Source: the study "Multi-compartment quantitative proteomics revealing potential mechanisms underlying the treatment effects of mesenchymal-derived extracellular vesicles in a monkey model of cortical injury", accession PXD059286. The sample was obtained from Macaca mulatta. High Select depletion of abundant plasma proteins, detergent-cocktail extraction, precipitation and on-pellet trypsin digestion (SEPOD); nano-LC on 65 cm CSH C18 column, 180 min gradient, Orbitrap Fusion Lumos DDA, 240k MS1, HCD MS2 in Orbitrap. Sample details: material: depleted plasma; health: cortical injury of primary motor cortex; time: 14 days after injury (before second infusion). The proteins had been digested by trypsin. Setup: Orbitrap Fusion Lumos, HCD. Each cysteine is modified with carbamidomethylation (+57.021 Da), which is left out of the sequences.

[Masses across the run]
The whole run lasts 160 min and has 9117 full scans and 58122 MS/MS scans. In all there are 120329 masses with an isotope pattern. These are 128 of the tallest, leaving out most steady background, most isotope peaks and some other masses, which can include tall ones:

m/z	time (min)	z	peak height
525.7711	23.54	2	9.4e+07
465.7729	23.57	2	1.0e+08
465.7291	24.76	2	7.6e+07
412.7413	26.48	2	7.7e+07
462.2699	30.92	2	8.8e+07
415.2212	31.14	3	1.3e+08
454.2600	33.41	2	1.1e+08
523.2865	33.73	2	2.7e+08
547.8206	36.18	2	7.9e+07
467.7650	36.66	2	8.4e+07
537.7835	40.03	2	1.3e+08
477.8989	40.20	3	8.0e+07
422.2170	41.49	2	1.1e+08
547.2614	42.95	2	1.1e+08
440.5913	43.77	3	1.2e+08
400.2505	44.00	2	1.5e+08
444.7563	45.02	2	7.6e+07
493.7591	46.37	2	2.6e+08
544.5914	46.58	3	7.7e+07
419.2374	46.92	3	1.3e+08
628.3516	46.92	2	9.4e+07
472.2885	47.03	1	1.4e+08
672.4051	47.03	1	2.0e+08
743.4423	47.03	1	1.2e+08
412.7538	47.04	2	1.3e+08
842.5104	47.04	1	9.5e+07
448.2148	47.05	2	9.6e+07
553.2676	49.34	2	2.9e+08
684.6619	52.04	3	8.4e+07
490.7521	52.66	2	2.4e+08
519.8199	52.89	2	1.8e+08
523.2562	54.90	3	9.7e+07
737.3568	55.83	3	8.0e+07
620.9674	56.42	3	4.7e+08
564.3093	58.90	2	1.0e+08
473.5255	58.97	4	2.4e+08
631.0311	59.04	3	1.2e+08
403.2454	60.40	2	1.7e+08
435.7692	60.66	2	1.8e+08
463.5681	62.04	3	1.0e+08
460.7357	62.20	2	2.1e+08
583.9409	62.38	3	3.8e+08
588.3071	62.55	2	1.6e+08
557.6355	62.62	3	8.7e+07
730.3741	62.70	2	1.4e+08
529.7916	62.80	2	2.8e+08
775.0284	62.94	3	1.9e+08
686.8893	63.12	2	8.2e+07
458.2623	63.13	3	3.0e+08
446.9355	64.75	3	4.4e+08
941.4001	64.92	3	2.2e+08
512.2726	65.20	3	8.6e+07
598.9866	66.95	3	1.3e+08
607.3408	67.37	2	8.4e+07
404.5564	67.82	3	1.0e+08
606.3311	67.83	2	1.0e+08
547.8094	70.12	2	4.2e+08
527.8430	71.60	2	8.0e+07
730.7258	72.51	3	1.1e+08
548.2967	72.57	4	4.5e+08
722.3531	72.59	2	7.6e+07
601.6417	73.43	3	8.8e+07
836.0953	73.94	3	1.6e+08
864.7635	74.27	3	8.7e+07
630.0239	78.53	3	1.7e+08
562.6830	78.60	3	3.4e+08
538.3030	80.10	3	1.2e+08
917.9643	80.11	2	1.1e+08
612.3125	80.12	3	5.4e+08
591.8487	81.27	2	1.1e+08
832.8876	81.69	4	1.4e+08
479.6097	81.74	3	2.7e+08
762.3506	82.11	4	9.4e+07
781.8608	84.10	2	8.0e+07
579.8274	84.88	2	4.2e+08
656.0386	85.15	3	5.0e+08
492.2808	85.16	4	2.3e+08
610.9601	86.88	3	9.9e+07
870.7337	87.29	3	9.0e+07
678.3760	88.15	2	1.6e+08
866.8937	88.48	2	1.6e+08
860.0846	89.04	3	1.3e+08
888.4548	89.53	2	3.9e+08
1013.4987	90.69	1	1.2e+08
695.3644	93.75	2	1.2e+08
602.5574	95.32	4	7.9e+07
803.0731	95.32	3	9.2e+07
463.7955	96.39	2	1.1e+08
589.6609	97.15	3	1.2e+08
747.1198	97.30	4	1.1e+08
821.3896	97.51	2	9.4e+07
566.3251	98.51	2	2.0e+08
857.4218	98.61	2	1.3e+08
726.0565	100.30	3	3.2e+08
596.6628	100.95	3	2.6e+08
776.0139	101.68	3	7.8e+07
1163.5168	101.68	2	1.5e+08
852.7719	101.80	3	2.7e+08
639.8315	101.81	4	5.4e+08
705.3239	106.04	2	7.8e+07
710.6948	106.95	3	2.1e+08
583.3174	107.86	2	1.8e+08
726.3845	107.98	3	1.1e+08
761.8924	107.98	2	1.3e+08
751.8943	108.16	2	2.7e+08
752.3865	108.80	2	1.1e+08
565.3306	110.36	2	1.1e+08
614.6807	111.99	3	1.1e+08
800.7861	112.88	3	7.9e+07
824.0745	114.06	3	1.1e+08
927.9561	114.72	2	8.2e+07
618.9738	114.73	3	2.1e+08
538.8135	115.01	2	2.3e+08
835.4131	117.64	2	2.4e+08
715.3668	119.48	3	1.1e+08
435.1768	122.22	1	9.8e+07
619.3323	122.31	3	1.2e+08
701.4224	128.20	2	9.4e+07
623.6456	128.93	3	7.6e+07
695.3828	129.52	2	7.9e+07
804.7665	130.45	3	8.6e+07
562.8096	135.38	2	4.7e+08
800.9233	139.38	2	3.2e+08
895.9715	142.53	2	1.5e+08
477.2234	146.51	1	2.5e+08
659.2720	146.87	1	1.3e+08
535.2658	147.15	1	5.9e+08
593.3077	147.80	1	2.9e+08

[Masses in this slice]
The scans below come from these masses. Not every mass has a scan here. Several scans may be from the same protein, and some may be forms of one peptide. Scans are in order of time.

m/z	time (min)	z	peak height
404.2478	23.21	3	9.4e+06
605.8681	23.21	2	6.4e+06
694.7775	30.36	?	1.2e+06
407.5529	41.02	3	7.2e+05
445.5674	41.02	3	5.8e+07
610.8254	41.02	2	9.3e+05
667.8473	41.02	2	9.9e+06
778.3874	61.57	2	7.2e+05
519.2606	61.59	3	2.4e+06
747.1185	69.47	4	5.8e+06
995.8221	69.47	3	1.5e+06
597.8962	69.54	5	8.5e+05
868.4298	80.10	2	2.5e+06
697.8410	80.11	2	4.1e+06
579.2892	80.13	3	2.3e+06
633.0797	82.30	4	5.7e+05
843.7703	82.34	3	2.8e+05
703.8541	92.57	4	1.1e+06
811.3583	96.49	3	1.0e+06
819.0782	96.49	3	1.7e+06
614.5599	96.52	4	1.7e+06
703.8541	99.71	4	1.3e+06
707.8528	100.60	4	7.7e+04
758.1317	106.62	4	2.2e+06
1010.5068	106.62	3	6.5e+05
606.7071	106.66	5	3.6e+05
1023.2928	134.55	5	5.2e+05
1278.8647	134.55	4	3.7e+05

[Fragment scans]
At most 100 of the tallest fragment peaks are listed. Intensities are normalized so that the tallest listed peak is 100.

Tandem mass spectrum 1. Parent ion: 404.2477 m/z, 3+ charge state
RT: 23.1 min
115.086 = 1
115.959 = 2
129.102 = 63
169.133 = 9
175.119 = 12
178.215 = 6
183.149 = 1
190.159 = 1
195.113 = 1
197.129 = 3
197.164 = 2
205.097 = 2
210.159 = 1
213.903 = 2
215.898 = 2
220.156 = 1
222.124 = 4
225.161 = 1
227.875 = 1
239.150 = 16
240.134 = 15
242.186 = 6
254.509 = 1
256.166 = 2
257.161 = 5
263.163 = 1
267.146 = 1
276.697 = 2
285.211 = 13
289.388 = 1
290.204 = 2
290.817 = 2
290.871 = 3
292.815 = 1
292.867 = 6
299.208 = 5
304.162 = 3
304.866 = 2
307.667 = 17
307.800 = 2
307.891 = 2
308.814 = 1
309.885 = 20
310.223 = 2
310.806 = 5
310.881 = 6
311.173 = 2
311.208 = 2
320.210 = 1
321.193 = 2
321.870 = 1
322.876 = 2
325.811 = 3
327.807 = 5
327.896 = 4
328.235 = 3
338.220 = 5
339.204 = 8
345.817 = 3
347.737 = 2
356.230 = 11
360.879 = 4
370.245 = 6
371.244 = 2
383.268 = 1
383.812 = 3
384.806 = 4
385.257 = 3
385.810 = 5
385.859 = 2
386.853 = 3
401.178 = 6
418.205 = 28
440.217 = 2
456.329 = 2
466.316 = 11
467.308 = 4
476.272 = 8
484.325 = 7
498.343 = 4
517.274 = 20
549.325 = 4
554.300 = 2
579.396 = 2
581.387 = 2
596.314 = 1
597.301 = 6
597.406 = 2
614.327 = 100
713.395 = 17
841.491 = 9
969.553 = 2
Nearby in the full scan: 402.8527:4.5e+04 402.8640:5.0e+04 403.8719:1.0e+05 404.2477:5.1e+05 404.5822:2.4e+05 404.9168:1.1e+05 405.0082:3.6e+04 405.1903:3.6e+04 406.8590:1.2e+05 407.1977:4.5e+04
Ion assignments: y1 (175.119) | y2 (304.162) | y3 (418.205) | y4 (517.274) | y5 (614.327) | y5 2+ (307.667) | y6 (713.395) | y7 (841.491) | y8 (969.553) | y9 2+ (549.325) | b2 (242.186) | b3 (370.245) | b4 (498.343) | b5 (597.406) | b5 2+ (299.208) | b6 2+ (347.737) | y3-NH3 (401.178) | y5-H2O (596.314) | y5-NH3 (597.301) | y8-H2O 2+ (476.272) | b2-NH3 (225.161) | b5-H2O (579.396) | b5-H2O 2+ (290.204) | int. VP-CO (169.133) | int. VP (197.129) | int. KQ (257.161) | int. PVN (311.173) | int. QKV (356.230) | int. KQK (385.257) | int. PVNE (440.217) | int. KQKV (484.325)
Proposed peptide: LKQKVPVNER
Confidence: high
From: Haptoglobin (HP, H9Z8D4)

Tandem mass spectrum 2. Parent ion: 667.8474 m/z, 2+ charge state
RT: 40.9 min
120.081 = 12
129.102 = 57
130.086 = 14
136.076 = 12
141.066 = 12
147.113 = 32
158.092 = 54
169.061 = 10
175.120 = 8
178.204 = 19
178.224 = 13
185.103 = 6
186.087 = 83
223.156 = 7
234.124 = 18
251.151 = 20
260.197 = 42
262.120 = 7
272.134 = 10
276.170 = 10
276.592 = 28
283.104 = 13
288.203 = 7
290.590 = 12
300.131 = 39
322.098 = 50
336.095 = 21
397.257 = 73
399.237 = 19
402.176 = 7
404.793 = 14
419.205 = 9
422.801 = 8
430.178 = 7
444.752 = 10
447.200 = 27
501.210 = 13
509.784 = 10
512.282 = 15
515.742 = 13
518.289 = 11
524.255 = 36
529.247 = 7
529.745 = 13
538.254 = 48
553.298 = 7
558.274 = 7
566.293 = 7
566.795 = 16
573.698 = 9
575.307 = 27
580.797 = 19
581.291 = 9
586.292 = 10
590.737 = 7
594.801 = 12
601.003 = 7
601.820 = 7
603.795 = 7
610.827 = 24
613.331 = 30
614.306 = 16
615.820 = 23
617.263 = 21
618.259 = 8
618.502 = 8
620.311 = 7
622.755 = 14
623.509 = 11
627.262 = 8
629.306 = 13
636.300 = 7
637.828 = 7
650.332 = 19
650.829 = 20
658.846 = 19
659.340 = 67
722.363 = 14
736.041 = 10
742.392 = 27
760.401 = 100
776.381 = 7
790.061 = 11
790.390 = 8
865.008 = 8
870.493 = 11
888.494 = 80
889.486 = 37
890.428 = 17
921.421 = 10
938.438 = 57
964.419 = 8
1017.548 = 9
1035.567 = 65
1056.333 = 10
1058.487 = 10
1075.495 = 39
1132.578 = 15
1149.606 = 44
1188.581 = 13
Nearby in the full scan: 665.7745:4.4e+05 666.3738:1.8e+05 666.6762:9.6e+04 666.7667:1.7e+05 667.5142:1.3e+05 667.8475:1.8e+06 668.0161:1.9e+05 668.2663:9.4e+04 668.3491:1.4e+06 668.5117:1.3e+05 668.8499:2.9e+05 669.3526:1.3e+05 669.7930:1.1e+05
Ion assignments: y1 (147.113) | y2 (260.197) | y3 (397.257) | y4 (512.282) | y5 (613.331) | y6 (760.401) | y7 (888.494) | y7 2+ (444.752) | y8 (1035.567) | y8 2+ (518.289) | y9 (1149.606) | y9 2+ (575.307) | y10 2+ (610.827) | b2 (186.087) | b3 (300.131) | b4 (447.200) | b6 (722.363) | b8 (938.438) | b9 (1075.495) | b9 2+ (538.254) | b10 (1188.581) | b10 2+ (594.801) | y1-H2O (129.102) | y1-NH3 (130.086) | y6-H2O (742.392) | y7-H2O (870.493) | y8-H2O (1017.548) | y9-NH3 (1132.578) | y9-NH3 2+ (566.795) | y10-H2O 2+ (601.820) | b2-NH3 (169.061) | b3-NH3 (283.104) | b4-NH3 (430.178) | b5-NH3 (558.274) | b8-NH3 (921.421) | b9-H2O 2+ (529.247) | b9-NH3 2+ (529.745) | a2 (158.092) | a3 (272.134) | a4 (419.205) | precursor-H2O 2+ (658.846) | precursor-NH3 2+ (659.340) | int. HL-CO (223.156) | int. NF-CO (234.124) | int. HL (251.151) | int. NF (262.120) | int. FK (276.170) | int. FTDH (501.210) | imm(F) (120.081)
Proposed peptide: NANFKFTDHLK
Confidence: high
From: Haptoglobin (HP, H9Z8D4)

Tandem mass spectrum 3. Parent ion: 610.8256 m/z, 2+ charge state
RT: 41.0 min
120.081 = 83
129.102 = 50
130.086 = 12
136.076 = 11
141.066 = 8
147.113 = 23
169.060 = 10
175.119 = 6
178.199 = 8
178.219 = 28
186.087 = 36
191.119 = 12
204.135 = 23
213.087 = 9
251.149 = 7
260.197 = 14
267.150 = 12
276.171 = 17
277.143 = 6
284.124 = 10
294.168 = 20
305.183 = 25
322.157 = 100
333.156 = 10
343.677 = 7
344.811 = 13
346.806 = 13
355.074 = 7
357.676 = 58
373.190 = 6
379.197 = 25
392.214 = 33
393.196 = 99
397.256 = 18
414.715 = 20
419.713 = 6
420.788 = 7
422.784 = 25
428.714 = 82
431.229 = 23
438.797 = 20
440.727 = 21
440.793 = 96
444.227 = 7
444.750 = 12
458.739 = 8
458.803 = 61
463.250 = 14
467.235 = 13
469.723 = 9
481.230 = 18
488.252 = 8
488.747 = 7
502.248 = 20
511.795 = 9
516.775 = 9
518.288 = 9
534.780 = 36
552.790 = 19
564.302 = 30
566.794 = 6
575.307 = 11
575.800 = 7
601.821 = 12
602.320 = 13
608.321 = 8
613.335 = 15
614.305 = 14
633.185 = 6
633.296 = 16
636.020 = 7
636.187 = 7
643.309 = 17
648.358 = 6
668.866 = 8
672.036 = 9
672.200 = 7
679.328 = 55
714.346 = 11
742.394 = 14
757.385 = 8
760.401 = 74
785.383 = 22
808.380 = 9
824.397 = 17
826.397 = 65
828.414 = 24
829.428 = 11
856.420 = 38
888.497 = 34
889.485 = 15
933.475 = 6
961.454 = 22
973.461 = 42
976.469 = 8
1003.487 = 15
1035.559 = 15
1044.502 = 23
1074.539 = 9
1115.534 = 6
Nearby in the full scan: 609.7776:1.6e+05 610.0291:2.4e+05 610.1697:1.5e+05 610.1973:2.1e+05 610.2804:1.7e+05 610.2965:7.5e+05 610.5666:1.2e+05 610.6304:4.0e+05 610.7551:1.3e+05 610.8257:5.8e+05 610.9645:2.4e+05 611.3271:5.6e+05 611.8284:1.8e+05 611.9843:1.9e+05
Compared with scan 2, this peptide measures about 114.04 Da lighter. The two peak together, so the shorter may have broken off the longer in the ion source. Recurring here: that scan's y3, y5, y6, y7, y7 2+, y8, y8 2+ and y9 2+. Moved by the same mass: scan 2's b3 to 186.087 (b2 here), b4 to 333.156 (b3 here), b6 to 608.321 (b5 here), b8 to 824.397 (b7 here), b9 to 961.454 (b8 here).
Ion assignments: y1 (147.113) | y2 (260.197) | y3 (397.256) | y5 (613.335) | y6 (760.401) | y7 (888.497) | y7 2+ (444.750) | y8 (1035.559) | y8 2+ (518.288) | y9 2+ (575.307) | b2 (186.087) | b3 (333.156) | b5 (608.321) | b7 (824.397) | b8 (961.454) | b8 2+ (481.230) | b9 (1074.539) | y1-H2O (129.102) | y1-NH3 (130.086) | y6-H2O (742.394) | y9-NH3 2+ (566.794) | b2-NH3 (169.060) | b4-NH3 (444.227) | precursor-H2O 2+ (601.821) | imm(F) (120.081) | precursor-H2O 2+ M+1 (602.320)
Proposed peptide: ANFKFTDHLK
Confidence: high
From: Haptoglobin (HP, H9Z8D4)

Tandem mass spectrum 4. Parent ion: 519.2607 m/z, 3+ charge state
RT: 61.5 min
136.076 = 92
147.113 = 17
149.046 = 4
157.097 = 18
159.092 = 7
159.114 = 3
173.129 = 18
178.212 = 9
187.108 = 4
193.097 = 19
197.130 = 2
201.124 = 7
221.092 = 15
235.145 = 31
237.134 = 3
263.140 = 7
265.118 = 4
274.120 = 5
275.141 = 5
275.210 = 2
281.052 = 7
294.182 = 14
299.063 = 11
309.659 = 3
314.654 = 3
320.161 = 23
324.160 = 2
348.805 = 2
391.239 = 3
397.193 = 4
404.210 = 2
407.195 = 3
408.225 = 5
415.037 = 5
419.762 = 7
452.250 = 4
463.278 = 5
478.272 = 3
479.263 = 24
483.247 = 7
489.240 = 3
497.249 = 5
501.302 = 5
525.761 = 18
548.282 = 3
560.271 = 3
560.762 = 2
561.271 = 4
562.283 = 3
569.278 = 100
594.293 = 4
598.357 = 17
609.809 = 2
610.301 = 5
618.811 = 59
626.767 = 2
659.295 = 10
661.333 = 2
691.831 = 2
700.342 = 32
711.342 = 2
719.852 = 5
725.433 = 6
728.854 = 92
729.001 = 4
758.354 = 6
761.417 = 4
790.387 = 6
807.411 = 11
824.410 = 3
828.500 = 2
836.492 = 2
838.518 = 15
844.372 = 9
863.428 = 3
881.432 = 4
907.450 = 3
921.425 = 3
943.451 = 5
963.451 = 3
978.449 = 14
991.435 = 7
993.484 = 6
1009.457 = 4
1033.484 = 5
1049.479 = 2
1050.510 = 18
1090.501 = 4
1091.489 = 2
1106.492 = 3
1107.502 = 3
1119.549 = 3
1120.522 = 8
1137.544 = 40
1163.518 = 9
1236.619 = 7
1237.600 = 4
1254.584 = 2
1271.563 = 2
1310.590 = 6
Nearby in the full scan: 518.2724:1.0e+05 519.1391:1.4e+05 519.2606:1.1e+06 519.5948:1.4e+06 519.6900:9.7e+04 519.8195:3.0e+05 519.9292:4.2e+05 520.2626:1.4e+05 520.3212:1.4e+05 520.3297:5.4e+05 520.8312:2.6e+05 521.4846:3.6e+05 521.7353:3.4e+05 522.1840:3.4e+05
Ion assignments: y1 (147.113) | y2 (294.182) | y3 (408.225) | y4 (479.263) | y5 (594.293) | y7 (807.411) | y7 2+ (404.210) | y8 (993.484) | y8 2+ (497.249) | y9 (1050.510) | y9 2+ (525.761) | y10 (1137.544) | y10 2+ (569.278) | y11 (1236.619) | y11 2+ (618.811) | y12 2+ (700.342) | y13 2+ (728.854) | b2 (157.097) | b3 (320.161) | y7-NH3 (790.387) | y9-NH3 (1033.484) | y10-NH3 (1120.522) | y10-H2O 2+ (560.271) | y10-NH3 2+ (560.762) | y11-H2O 2+ (609.809) | y11-NH3 2+ (610.301) | y12-NH3 2+ (691.831) | y13-H2O 2+ (719.852) | int. VS-CO (159.114) | int. VS (187.108) | int. GY-CO (193.097) | int. GY (221.092) | int. YV-CO (235.145) | int. YV (263.140) | int. GYVS (407.195) | imm(Y) (136.076) | imm(W) (159.092)
Proposed peptide: VGYVSGWGRN[Deamidated]ANFK
Confidence: fairly high
From: Haptoglobin (HP, H9Z8D4)

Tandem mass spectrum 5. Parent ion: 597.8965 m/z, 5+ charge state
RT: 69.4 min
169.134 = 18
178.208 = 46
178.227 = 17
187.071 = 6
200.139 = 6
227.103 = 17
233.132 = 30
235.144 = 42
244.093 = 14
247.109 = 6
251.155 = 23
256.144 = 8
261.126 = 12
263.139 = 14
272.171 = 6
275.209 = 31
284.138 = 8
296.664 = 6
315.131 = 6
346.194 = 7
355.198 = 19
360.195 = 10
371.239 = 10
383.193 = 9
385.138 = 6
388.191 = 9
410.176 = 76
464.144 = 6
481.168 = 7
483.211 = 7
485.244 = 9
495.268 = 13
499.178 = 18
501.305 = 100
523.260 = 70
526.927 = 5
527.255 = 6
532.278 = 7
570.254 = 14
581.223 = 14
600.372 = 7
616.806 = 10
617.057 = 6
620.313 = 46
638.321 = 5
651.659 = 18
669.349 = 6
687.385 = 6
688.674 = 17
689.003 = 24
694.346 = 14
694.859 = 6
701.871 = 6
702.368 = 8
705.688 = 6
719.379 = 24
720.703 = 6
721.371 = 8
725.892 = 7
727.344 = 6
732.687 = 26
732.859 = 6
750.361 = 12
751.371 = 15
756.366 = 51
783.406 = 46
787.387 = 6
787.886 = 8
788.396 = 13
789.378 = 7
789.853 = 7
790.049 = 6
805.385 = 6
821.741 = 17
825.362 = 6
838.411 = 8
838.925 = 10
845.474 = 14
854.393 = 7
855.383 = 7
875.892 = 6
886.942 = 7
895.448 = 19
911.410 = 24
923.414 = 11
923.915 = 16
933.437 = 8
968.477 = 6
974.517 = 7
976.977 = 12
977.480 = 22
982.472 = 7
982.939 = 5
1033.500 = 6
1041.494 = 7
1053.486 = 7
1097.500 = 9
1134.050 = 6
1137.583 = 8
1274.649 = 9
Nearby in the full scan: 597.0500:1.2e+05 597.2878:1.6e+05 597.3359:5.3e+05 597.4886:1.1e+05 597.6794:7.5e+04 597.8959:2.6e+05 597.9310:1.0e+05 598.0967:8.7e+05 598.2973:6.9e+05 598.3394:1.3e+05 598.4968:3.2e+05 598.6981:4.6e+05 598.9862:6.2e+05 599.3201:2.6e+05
Ion assignments: y2 (275.209) | y4 (501.305) | y4 2+ (251.155) | y5 (600.372) | y8 (845.474) | y9 (974.517) | y10 (1137.583) | y11 (1274.649) | y12 2+ (701.871) | y15 2+ (895.448) | y16 2+ (976.977) | y16 3+ (651.659) | y17 3+ (694.346) | y18 3+ (732.687) | y19 2+ (1134.050) | y19 3+ (756.366) | y21 3+ (821.741) | b2 (263.139) | b3 (410.176) | b4 (523.260) | b5 (620.313) | b6 (719.379) | b9 (1033.500) | y15-NH3 2+ (886.942) | y16-NH3 2+ (968.477) | a2 (235.144) | a4 (495.268) | int. AD (187.071) | int. PE (227.103) | int. M[Oxidation]L-CO (233.132) | int. DQ (244.093) | int. M[Oxidation]L (261.126) | int. ADQ (315.131) | int. PEK (355.198) | int. VM[Oxidation]L (360.195) | int. PVAD (383.193) | y12 2+ M+1 (702.368) | y16 2+ M+1 (977.480)
Proposed peptide: YVM[Oxidation]LPVADQYNCIKHYEGSTVPEKK
Confidence: high
From: Haptoglobin (HP, H9Z8D4)

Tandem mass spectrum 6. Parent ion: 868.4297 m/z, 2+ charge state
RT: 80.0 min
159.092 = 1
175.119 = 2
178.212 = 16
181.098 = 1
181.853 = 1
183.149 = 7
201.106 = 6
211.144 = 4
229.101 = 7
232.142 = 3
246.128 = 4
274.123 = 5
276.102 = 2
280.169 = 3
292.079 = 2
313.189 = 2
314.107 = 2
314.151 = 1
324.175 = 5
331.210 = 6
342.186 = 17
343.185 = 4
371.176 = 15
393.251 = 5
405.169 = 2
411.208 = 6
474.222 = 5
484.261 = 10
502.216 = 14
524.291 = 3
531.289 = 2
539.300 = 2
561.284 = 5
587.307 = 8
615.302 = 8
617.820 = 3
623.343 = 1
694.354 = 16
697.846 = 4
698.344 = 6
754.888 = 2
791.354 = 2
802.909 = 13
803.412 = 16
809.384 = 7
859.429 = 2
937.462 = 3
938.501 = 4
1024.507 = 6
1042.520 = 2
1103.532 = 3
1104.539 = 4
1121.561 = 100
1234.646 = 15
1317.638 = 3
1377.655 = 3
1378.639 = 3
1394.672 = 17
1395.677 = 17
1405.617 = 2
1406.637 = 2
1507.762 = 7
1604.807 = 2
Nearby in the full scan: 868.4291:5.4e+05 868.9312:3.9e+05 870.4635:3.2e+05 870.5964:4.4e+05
Ion assignments: y1 (175.119) | y2 (232.142) | y3 (331.210) | y5 (531.289) | y6 (694.354) | y7 (809.384) | y9 (1024.507) | y10 (1121.561) | y10 2+ (561.284) | y11 (1234.646) | y11 2+ (617.820) | y12 (1394.672) | y12 2+ (697.846) | y13 (1507.762) | y14 (1604.807) | y14 2+ (802.909) | b2 (229.101) | b3 (342.186) | b4 (502.216) | b5 (615.302) | b9 (1042.520) | y10-NH3 (1104.539) | y12-NH3 (1377.655) | b3-H2O (324.175) | a2 (201.106) | a4 (474.222) | a5 (587.307) | precursor-H2O 2+ (859.429) | int. PI-CO (183.149) | int. PI (211.144) | int. IC-CO (246.128) | int. IC (274.123) | int. PSK (313.189) | int. PIC (371.176) | int. PICL (484.261) | y12 2+ M+1 (698.344) | y14 2+ M+1 (803.412) | y12 M+1 (1395.677)
Proposed peptide: MPICLPSKDYAEVGR
Confidence: high
From: Haptoglobin (HP, H9Z8D4)

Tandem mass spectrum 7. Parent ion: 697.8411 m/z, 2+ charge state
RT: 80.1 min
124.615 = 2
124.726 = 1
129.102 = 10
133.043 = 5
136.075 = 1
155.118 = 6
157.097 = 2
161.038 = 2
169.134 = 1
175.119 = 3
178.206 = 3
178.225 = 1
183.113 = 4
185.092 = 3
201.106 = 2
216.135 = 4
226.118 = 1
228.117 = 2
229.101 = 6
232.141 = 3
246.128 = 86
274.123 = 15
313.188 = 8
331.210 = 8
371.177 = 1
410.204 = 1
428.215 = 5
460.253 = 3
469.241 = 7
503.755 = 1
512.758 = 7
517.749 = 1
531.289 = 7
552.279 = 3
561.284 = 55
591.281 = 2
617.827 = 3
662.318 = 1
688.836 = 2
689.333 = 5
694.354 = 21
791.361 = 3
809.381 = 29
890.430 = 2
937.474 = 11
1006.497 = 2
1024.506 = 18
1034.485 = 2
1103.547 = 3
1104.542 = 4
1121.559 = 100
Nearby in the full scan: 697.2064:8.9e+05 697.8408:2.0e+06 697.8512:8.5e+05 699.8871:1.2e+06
Against scan 6, this peptide measures about 341.18 Da lighter. The two peak together, so the shorter may have broken off the longer in the ion source. Shared peaks include that scan's y3, y5, y6, y7, y9, y10, y10 2+ and y11 2+. Shifted by that mass: scan 6's b5 to 274.123 (b2 here).
Ion assignments: y1 (175.119) | y2 (232.141) | y3 (331.210) | y4 (460.253) | y5 (531.289) | y6 (694.354) | y7 (809.381) | y8 (937.474) | y8 2+ (469.241) | y9 (1024.506) | y9 2+ (512.758) | y10 (1121.559) | y10 2+ (561.284) | y11 2+ (617.827) | b2 (274.123) | b3 (371.177) | y9-H2O (1006.497) | y9-H2O 2+ (503.755) | y10-H2O (1103.547) | y10-NH3 (1104.542) | y10-H2O 2+ (552.279) | a1 (133.043) | a2 (246.128) | precursor-H2O 2+ (688.836) | precursor-NH3 2+ (689.333) | int. VG-CO (129.102) | int. VG (157.097) | int. PS (185.092) | int. SK (216.135) | int. PSK (313.188) | int. PSKD (428.215) | int. PSKDY (591.281) | int. PSKDYA (662.318) | imm(Y) (136.075)
Proposed peptide: CLPSKDYAEVGR
Confidence: high
From: Haptoglobin (HP, H9Z8D4)

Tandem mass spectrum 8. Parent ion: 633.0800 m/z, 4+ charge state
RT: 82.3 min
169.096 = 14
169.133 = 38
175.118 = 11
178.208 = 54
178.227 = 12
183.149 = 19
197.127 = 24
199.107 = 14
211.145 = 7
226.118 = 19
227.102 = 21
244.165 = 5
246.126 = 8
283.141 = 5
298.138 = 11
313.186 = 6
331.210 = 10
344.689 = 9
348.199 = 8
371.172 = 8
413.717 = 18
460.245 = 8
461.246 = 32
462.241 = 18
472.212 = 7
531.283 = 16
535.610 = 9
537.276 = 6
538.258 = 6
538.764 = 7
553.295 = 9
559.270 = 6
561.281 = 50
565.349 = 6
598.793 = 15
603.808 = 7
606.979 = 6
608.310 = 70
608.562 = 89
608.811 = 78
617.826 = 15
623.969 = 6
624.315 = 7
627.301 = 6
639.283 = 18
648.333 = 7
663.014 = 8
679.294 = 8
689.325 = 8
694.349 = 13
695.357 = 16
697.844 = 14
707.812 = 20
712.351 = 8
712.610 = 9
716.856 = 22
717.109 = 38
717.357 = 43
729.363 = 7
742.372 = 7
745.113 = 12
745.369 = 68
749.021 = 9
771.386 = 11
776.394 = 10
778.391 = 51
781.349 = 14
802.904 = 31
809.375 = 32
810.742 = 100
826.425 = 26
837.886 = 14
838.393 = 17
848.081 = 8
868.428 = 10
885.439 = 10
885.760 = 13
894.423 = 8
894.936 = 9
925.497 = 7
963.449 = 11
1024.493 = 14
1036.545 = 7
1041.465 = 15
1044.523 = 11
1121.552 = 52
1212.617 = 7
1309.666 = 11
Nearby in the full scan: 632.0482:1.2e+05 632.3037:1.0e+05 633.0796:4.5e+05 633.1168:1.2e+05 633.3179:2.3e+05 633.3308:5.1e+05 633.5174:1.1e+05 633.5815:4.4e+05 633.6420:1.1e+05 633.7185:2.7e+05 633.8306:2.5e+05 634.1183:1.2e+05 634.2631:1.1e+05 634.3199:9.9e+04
Against scan 6, this peptide measures about 793.45 Da heavier. The peaks in common include that scan's y6, y7, y9, y10, y10 2+, y11 2+, y12 2+ and y14 2+.
Ion assignments: y1 (175.118) | y3 (331.210) | y4 (460.245) | y5 (531.283) | y6 (694.349) | y7 (809.375) | y9 (1024.493) | y10 (1121.552) | y10 2+ (561.281) | y11 2+ (617.826) | y12 2+ (697.844) | y14 2+ (802.904) | y14 3+ (535.610) | y15 2+ (868.428) | y19 3+ (745.369) | y20 3+ (778.391) | y21 3+ (810.742) | y21 4+ (608.310) | b2 (197.127) | b6 2+ (348.199) | b8 (925.497) | b11 2+ (648.333) | y11-H2O 2+ (608.811) | y12-NH3 2+ (689.325) | a2 (169.133) | int. PI-CO (183.149) | int. PI (211.145) | int. PSK (313.186) | int. PIC (371.172) | y21 4+ M+1 (608.562)
Proposed peptide: VPVNERVMPICLPSKDYAEVGR
Confidence: high
From: Haptoglobin (HP, H9Z8D4)

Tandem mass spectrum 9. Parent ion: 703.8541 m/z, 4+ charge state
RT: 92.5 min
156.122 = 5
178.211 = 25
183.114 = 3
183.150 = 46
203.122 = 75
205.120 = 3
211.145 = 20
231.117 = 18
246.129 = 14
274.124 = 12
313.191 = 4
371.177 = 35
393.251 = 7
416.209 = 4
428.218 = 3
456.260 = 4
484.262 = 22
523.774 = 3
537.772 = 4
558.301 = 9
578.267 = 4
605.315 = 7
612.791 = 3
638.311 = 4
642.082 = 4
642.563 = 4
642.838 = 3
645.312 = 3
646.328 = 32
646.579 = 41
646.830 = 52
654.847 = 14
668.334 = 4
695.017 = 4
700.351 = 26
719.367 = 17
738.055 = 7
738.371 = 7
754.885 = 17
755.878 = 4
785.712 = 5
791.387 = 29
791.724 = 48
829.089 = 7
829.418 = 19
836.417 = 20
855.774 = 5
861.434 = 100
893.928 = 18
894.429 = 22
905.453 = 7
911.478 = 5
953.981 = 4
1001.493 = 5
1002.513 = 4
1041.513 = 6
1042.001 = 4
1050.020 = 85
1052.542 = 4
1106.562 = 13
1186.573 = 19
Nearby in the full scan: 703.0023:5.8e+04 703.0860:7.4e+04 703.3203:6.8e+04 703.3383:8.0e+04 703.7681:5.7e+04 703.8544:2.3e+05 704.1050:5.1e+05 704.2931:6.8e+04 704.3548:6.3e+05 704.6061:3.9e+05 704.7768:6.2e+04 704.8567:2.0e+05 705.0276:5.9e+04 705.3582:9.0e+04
Ion assignments: y5 (578.267) | y11 2+ (605.315) | y12 2+ (654.847) | y13 2+ (719.367) | y14 2+ (754.885) | y15 2+ (836.417) | y16 2+ (893.928) | y18 2+ (1001.493) | y19 2+ (1050.020) | y19 3+ (700.351) | y20 2+ (1106.562) | y21 2+ (1186.573) | y21 3+ (791.387) | y22 3+ (829.089) | y23 3+ (861.434) | b2 (231.117) | y12-NH3 2+ (646.328) | y19-NH3 2+ (1041.513) | a2 (203.122) | int. PI-CO (183.150) | int. PI (211.145) | int. IC-CO (246.129) | int. IC (274.124) | int. PIC (371.177) | int. PSKD (428.218) | int. PICL (484.262) | y21 3+ M+1 (791.724) | y22 3+ M+1 (829.418) | y16 2+ M+1 (894.429)
Proposed peptide: VMPICLPSKDYAEVGRVGYVSGW[Oxidation]GR
Confidence: medium
From: Haptoglobin (HP, H9Z8D4), if the peptide is right

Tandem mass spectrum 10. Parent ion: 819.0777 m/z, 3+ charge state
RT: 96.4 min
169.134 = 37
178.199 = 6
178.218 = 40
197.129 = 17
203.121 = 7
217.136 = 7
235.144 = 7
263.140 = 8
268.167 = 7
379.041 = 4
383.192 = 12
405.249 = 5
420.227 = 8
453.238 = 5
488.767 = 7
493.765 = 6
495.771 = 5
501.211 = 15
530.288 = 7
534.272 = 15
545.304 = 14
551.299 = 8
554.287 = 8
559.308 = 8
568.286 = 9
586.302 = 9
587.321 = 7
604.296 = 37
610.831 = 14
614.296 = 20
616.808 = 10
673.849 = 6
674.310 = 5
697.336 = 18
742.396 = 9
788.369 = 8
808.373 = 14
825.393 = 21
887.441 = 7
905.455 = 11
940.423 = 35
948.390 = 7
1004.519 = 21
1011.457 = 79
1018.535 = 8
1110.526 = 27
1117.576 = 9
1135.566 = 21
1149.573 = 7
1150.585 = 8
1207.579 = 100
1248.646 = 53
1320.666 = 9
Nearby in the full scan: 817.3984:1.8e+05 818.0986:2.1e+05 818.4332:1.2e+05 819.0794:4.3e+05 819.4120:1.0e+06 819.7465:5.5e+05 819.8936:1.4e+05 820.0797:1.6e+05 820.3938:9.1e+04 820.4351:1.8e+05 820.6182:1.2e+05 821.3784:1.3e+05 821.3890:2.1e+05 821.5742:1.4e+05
Ion assignments: y3 (420.227) | y4 (534.272) | y5 (697.336) | y6 (825.393) | y7 (940.423) | y8 (1011.457) | y9 (1110.526) | y10 (1207.579) | y10 2+ (604.296) | y11 (1320.666) | b4 (501.211) | b5 (614.296) | b6 (742.396) | b7 (905.455) | b8 (1004.519) | b9 (1135.566) | b9 2+ (568.286) | b10 (1248.646) | y6-NH3 (808.373) | b7-H2O (887.441) | b8-H2O 2+ (493.765) | a5 (586.302) | int. PV-CO (169.134) | int. PV (197.129) | int. YV-CO (235.144) | int. YV (263.140) | int. PVA (268.167) | int. PVAD (383.192) | int. LKY (405.249)
Proposed peptide: FTDHLKYVMLPVADQYNCIK
Confidence: high
From: Haptoglobin (HP, H9Z8D4)

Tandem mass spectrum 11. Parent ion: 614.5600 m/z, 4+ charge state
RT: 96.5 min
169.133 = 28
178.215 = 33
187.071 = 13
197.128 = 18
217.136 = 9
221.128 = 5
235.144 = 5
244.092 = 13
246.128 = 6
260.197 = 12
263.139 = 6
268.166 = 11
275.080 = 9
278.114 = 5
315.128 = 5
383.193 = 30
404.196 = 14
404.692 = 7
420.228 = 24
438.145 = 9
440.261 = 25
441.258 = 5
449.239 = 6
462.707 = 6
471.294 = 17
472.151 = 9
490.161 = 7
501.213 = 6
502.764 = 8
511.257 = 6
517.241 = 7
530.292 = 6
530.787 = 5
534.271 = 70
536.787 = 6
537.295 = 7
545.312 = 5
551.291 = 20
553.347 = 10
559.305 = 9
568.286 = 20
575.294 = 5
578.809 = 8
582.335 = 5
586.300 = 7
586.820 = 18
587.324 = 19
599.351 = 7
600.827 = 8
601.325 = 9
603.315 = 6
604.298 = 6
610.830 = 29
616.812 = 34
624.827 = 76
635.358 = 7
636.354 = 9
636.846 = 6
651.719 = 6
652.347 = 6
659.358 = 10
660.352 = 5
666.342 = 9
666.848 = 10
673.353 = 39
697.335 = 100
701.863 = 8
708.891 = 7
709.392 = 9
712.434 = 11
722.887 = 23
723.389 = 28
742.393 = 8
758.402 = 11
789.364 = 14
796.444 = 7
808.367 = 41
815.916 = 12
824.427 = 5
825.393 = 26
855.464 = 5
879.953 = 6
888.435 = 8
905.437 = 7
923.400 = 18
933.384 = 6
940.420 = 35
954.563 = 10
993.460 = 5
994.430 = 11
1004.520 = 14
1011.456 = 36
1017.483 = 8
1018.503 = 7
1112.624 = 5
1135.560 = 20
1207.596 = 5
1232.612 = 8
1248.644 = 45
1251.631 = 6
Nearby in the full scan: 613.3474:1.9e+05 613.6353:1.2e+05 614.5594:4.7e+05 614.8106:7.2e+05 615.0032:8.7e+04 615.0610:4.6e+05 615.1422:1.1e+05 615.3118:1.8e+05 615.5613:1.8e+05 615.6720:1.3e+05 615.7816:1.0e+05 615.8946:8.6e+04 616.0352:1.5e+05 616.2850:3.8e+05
Same neutral mass as scan 10, in a different charge state and at about the same time. Recurring here: scan 10's b10, y3, y4, y5, y6, y7, y8 and y10 2+.
Ion assignments: y2 (260.197) | y3 (420.228) | y4 (534.271) | y5 (697.335) | y6 (825.393) | y7 (940.420) | y8 (1011.456) | y10 2+ (604.298) | y16 3+ (652.347) | b4 (501.213) | b6 (742.393) | b8 (1004.520) | b8 2+ (502.764) | b9 (1135.560) | b9 2+ (568.286) | b10 (1248.644) | b10 2+ (624.827) | b11 2+ (673.353) | b11 3+ (449.239) | b12 2+ (722.887) | b13 2+ (758.402) | b14 2+ (815.916) | b15 2+ (879.953) | b17 2+ (1018.503) | y4-NH3 (517.241) | y6-NH3 (808.367) | y6-NH3 2+ (404.692) | y7-NH3 (923.400) | y8-NH3 (994.430) | b7-NH3 (888.435) | a2 (221.128) | int. PV-CO (169.133) | int. AD (187.071) | int. PV (197.128) | int. YV-CO (235.144) | int. DQ (244.092) | int. YV (263.139) | int. PVA (268.166) | int. NC (275.080) | int. YN (278.114) | int. ADQ (315.128) | int. PVAD (383.193) | int. YNC (438.145) | b12 2+ M+1 (723.389)
Proposed peptide: FTDHLKYVMLPVADQYNCIK
Confidence: high
From: Haptoglobin (HP, H9Z8D4)

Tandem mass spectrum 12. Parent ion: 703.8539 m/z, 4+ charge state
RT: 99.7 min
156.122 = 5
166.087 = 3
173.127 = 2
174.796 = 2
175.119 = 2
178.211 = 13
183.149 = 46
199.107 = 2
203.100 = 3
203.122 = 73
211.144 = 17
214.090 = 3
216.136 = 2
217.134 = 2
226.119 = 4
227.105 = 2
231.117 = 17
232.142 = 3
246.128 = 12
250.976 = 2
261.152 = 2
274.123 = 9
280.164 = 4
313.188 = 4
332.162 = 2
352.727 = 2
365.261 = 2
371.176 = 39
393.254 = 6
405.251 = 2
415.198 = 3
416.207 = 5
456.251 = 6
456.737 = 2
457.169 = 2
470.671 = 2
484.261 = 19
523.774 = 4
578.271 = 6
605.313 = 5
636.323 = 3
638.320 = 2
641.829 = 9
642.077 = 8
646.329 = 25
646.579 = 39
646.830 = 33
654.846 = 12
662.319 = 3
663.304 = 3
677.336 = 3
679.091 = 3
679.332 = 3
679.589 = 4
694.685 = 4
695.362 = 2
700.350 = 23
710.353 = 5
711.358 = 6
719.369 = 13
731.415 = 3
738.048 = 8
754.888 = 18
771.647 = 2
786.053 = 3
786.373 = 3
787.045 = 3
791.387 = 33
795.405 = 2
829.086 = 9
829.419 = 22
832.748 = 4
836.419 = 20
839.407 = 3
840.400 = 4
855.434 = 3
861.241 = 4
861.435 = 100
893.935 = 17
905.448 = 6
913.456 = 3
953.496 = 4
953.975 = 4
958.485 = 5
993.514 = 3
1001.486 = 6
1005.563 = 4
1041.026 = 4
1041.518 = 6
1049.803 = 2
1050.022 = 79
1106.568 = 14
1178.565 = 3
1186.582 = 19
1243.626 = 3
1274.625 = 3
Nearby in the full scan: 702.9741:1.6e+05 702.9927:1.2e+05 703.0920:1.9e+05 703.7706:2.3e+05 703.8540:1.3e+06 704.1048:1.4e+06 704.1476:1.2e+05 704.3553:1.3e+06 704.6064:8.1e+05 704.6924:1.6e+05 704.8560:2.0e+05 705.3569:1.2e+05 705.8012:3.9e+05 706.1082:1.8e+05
Ion assignments: y1 (175.119) | y2 (232.142) | y5 (578.271) | y6 (677.336) | y7 (840.400) | y11 2+ (605.313) | y12 2+ (654.846) | y13 2+ (719.369) | y14 2+ (754.888) | y15 2+ (836.419) | y16 2+ (893.935) | y18 2+ (1001.486) | y19 2+ (1050.022) | y19 3+ (700.350) | y20 2+ (1106.568) | y20 3+ (738.048) | y21 2+ (1186.582) | y21 3+ (791.387) | y22 3+ (829.086) | y23 3+ (861.435) | y24 4+ (679.091) | b2 (231.117) | b17 2+ (958.485) | y3-H2O (416.207) | y12-NH3 2+ (646.329) | y19-H2O 2+ (1041.026) | y19-NH3 2+ (1041.518) | b12-H2O 2+ (679.332) | a2 (203.122) | int. PI-CO (183.149) | int. PI (211.144) | int. SK (216.136) | int. IC-CO (246.128) | int. IC (274.123) | int. PSK (313.188) | int. PIC (371.176) | int. PICL (484.261) | int. PSKDYA (662.319) | y12-NH3 2+ M+1 (646.830) | y22 3+ M+1 (829.419)
Proposed peptide: VMPICLPSKDYAEVGRVGYVSGW[Oxidation]GR
Confidence: medium
From: Haptoglobin (HP, H9Z8D4), if the peptide is right

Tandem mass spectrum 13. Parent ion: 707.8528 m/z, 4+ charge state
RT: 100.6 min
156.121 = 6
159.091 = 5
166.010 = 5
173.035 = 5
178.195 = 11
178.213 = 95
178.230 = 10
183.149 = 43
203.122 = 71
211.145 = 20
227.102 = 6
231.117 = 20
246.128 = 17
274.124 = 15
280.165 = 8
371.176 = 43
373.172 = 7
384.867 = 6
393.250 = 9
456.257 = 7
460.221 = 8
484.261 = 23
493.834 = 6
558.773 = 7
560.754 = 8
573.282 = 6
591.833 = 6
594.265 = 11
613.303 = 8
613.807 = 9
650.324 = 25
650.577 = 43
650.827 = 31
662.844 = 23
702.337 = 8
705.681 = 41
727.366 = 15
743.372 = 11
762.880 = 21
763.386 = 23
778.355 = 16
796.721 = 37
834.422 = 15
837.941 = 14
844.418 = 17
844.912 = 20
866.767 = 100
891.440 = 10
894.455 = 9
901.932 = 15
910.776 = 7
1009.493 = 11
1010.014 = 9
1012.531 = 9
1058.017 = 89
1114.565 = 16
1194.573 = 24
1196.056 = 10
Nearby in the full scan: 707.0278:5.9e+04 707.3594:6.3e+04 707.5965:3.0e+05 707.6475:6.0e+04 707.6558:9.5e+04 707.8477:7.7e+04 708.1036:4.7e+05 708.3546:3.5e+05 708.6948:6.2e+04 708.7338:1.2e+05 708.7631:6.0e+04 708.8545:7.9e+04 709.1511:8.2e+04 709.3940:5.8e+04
Ion assignments: y5 (594.265) | y11 2+ (613.303) | y12 2+ (662.844) | y13 2+ (727.366) | y14 2+ (762.880) | y15 2+ (844.418) | y16 2+ (901.932) | y18 2+ (1009.493) | y19 2+ (1058.017) | y19 3+ (705.681) | y20 2+ (1114.565) | y20 3+ (743.372) | y21 2+ (1194.573) | y21 3+ (796.721) | y22 3+ (834.422) | y23 3+ (866.767) | y23 4+ (650.324) | b2 (231.117) | a2 (203.122) | int. PI-CO (183.149) | int. PI (211.145) | int. IC-CO (246.128) | int. IC (274.124) | int. PIC (371.176) | int. PICL (484.261) | imm(W) (159.091) | y11 2+ M+1 (613.807) | y23 4+ M+1 (650.577) | y23 4+ M+2 (650.827) | y14 2+ M+1 (763.386) | y15 2+ M+1 (844.912)
Proposed peptide: VMPICLPSKDYAEVGRVGYVSGW[Dioxidation]GR
Confidence: medium
From: Haptoglobin (HP, H9Z8D4), if the peptide is right

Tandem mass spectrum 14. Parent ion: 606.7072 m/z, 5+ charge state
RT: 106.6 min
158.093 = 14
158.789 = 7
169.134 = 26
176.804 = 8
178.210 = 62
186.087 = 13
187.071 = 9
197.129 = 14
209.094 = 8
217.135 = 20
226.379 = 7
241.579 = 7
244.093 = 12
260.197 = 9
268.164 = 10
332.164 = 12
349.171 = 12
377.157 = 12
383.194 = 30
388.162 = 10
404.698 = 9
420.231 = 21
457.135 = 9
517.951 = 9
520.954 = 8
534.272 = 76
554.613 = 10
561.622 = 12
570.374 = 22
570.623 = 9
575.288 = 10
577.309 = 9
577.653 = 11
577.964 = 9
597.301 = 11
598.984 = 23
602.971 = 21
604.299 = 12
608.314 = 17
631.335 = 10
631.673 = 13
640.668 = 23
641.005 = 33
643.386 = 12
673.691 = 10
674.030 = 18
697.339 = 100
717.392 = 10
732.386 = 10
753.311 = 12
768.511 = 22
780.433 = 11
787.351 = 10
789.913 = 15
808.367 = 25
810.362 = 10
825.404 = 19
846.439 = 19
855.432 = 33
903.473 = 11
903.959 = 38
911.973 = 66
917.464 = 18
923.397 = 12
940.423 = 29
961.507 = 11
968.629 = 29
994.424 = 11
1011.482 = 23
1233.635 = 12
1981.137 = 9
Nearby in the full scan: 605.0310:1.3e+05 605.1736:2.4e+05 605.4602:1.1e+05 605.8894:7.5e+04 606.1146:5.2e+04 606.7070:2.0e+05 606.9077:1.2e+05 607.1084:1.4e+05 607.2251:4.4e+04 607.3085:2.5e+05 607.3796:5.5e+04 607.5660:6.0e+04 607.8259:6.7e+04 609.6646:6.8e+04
Relative to scan 10, this peptide measures about 574.29 Da heavier. Shared peaks include scan 10's y3, y4, y5, y6, y7 and y10 2+. Shifted by that mass, divided by the ion's charge: scan 10's b9 2+ to 855.432 (b14 2+ here).
Ion assignments: y2 (260.197) | y3 (420.231) | y4 (534.272) | y5 (697.339) | y5 2+ (349.171) | y6 (825.404) | y7 (940.423) | y10 2+ (604.299) | b2 (186.087) | b5 (575.288) | b13 2+ (789.913) | b14 2+ (855.432) | b14 3+ (570.623) | b15 2+ (911.973) | b15 3+ (608.314) | b16 3+ (640.668) | b17 3+ (673.691) | y6-NH3 (808.367) | y7-NH3 (923.397) | y8-NH3 (994.424) | b15-NH3 2+ (903.473) | a2 (158.093) | int. PV-CO (169.134) | int. AD (187.071) | int. PV (197.129) | int. DQ (244.093) | int. PVA (268.164) | int. PVAD (383.194) | b16 3+ M+1 (641.005) | b17 3+ M+1 (674.030)
Proposed peptide: NANFKFTDHLKYVMLPVADQYNCIK
Confidence: high
From: Haptoglobin (HP, H9Z8D4)

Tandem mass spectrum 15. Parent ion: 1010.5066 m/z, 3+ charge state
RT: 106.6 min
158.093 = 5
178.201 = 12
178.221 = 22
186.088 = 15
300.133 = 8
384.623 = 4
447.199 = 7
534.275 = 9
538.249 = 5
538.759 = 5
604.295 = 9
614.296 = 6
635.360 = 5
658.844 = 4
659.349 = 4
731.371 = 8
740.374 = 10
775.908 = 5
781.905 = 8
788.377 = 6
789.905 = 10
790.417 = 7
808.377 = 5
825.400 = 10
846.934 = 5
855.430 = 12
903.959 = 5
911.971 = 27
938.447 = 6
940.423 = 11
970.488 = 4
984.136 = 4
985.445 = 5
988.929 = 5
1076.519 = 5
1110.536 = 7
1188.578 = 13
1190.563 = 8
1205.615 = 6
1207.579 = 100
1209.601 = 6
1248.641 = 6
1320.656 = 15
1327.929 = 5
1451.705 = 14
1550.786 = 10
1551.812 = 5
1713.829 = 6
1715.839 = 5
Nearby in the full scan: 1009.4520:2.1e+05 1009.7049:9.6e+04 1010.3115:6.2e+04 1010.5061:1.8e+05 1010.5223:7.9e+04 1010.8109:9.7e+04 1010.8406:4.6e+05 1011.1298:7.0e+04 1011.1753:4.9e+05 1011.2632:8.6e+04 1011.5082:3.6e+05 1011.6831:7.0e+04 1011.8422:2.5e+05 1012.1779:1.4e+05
Same neutral mass as scan 14, in a different charge state and at about the same time. The peaks in common include scan 14's b2, b13 2+, b14 2+, b15 2+, y4, y6, y7 and y10 2+.
Ion assignments: y4 (534.275) | y6 (825.400) | y7 (940.423) | y9 (1110.536) | y10 (1207.579) | y10 2+ (604.295) | y11 (1320.656) | y12 (1451.705) | y13 (1550.786) | y14 (1713.829) | b2 (186.088) | b3 (300.133) | b4 (447.199) | b8 (938.447) | b9 2+ (538.249) | b10 (1188.578) | b11 2+ (658.844) | b12 2+ (740.374) | b13 2+ (789.905) | b14 2+ (855.430) | b15 2+ (911.971) | b21 2+ (1248.641) | y6-NH3 (808.377) | y10-NH3 (1190.563) | b12-H2O 2+ (731.371) | a2 (158.093) | b11 2+ M+1 (659.349)
Proposed peptide: NANFKFTDHLKYVMLPVADQYNCIK
Confidence: high
From: Haptoglobin (HP, H9Z8D4)

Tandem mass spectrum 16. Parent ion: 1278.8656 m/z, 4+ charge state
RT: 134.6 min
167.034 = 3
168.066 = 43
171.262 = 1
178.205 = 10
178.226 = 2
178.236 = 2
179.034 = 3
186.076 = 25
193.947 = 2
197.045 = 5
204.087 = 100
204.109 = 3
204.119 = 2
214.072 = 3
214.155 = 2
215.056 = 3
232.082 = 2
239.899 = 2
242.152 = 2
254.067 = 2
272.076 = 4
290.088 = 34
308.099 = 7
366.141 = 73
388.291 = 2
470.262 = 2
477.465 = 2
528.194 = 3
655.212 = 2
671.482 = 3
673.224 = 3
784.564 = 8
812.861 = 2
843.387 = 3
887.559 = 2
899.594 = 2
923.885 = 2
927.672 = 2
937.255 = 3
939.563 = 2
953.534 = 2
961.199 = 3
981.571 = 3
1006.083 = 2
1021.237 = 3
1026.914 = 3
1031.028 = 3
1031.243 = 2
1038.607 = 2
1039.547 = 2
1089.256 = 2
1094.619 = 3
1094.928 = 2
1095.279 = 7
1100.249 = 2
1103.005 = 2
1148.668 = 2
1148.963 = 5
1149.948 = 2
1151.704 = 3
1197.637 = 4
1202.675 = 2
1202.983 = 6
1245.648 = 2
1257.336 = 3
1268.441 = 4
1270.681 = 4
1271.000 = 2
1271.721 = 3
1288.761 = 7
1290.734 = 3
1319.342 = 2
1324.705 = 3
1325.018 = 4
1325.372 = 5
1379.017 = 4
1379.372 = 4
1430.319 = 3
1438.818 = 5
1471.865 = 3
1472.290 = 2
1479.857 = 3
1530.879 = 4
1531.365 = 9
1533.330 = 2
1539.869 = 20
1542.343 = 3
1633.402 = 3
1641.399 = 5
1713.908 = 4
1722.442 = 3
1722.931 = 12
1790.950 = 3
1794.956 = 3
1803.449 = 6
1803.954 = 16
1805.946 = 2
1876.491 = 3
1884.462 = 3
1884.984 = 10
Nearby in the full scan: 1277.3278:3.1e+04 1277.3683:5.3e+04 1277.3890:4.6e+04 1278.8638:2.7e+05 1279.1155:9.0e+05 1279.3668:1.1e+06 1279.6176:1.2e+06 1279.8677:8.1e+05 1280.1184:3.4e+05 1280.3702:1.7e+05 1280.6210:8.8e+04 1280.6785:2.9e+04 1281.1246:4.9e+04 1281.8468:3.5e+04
Ion assignments: y3 (388.291) | y6 (671.482) | y7 (784.564) | y8 (899.594) | b2 (242.152) | b4 (470.262) | b8 (939.563) | b9 (1038.607) | b10 (1151.704) | b11 (1288.761) | b11-NH3 (1271.721) | a2 (214.155) | HexNAc-2H2O (168.066) | HexNAc-H2O (186.076) | HexNAc (204.087) | NeuGc-H2O (290.088) | NeuGc (308.099) | HexHexNAc (366.141) | Hex2HexNAc (528.194) | Y1 3+ (1026.914) | Y2 3+ (1094.619) | Y1 2+ (1539.869) | Y2 2+ (1641.399) | Y3 2+ (1722.442) | Y4 2+ (1803.449) | Y3 2+ M+1 (1722.931) | Y4 2+ M+1 (1803.954)
Proposed peptide: QLVEIEKVVLHPN[Glycan:HexNAc4Hex5NeuGc2]YSQVDIGLIKLK
Confidence: fairly high
From: Haptoglobin (HP, H9Z8D4)

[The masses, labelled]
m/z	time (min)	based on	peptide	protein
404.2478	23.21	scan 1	LKQKVPVNER	Haptoglobin (H9Z8D4)
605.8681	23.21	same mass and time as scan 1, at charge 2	LKQKVPVNER	Haptoglobin (H9Z8D4)
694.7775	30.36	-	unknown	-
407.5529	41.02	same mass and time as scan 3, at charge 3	ANFKFTDHLK	Haptoglobin (H9Z8D4)
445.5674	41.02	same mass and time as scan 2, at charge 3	NANFKFTDHLK	Haptoglobin (H9Z8D4)
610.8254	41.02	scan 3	ANFKFTDHLK	Haptoglobin (H9Z8D4)
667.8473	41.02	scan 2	NANFKFTDHLK	Haptoglobin (H9Z8D4)
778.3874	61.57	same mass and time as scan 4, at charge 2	VGYVSGWGRN[Deamidated]ANFK	Haptoglobin (H9Z8D4)
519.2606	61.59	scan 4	VGYVSGWGRN[Deamidated]ANFK	Haptoglobin (H9Z8D4)
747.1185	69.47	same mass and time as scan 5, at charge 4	YVM[Oxidation]LPVADQYNCIKHYEGSTVPEKK	Haptoglobin (H9Z8D4)
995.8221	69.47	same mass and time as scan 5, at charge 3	YVM[Oxidation]LPVADQYNCIKHYEGSTVPEKK	Haptoglobin (H9Z8D4)
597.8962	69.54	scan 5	YVM[Oxidation]LPVADQYNCIKHYEGSTVPEKK	Haptoglobin (H9Z8D4)
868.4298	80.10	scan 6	MPICLPSKDYAEVGR	Haptoglobin (H9Z8D4)
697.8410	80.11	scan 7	CLPSKDYAEVGR	Haptoglobin (H9Z8D4)
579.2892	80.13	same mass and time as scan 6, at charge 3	MPICLPSKDYAEVGR	Haptoglobin (H9Z8D4)
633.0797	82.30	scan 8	VPVNERVMPICLPSKDYAEVGR	Haptoglobin (H9Z8D4)
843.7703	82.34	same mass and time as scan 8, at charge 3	VPVNERVMPICLPSKDYAEVGR	Haptoglobin (H9Z8D4)
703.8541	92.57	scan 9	VMPICLPSKDYAEVGRVGYVSGW[Oxidation]GR (uncertain)	Haptoglobin (H9Z8D4), if the peptide is right
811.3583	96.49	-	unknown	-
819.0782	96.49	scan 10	FTDHLKYVMLPVADQYNCIK	Haptoglobin (H9Z8D4)
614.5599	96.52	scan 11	FTDHLKYVMLPVADQYNCIK	Haptoglobin (H9Z8D4)
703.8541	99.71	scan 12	VMPICLPSKDYAEVGRVGYVSGW[Oxidation]GR (uncertain)	Haptoglobin (H9Z8D4), if the peptide is right
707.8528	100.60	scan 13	VMPICLPSKDYAEVGRVGYVSGW[Dioxidation]GR (uncertain)	Haptoglobin (H9Z8D4), if the peptide is right
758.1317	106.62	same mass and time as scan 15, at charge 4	NANFKFTDHLKYVMLPVADQYNCIK	Haptoglobin (H9Z8D4)
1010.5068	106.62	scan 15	NANFKFTDHLKYVMLPVADQYNCIK	Haptoglobin (H9Z8D4)
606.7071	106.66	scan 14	NANFKFTDHLKYVMLPVADQYNCIK	Haptoglobin (H9Z8D4)
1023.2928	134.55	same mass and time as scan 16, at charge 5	QLVEIEKVVLHPN[Glycan:HexNAc4Hex5NeuGc2]YSQVDIGLIKLK	Haptoglobin (H9Z8D4)
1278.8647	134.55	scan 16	QLVEIEKVVLHPN[Glycan:HexNAc4Hex5NeuGc2]YSQVDIGLIKLK	Haptoglobin (H9Z8D4)

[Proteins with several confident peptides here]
- Scans 1, 2, 3, 4, 5, 6, 7, 8, 10, 11, 14, 15 and 16: 11 peptides of Haptoglobin (HP, H9Z8D4). These scans cover residues 170-263 of its 347 residues. Scans 9, 12 and 13 may belong here too.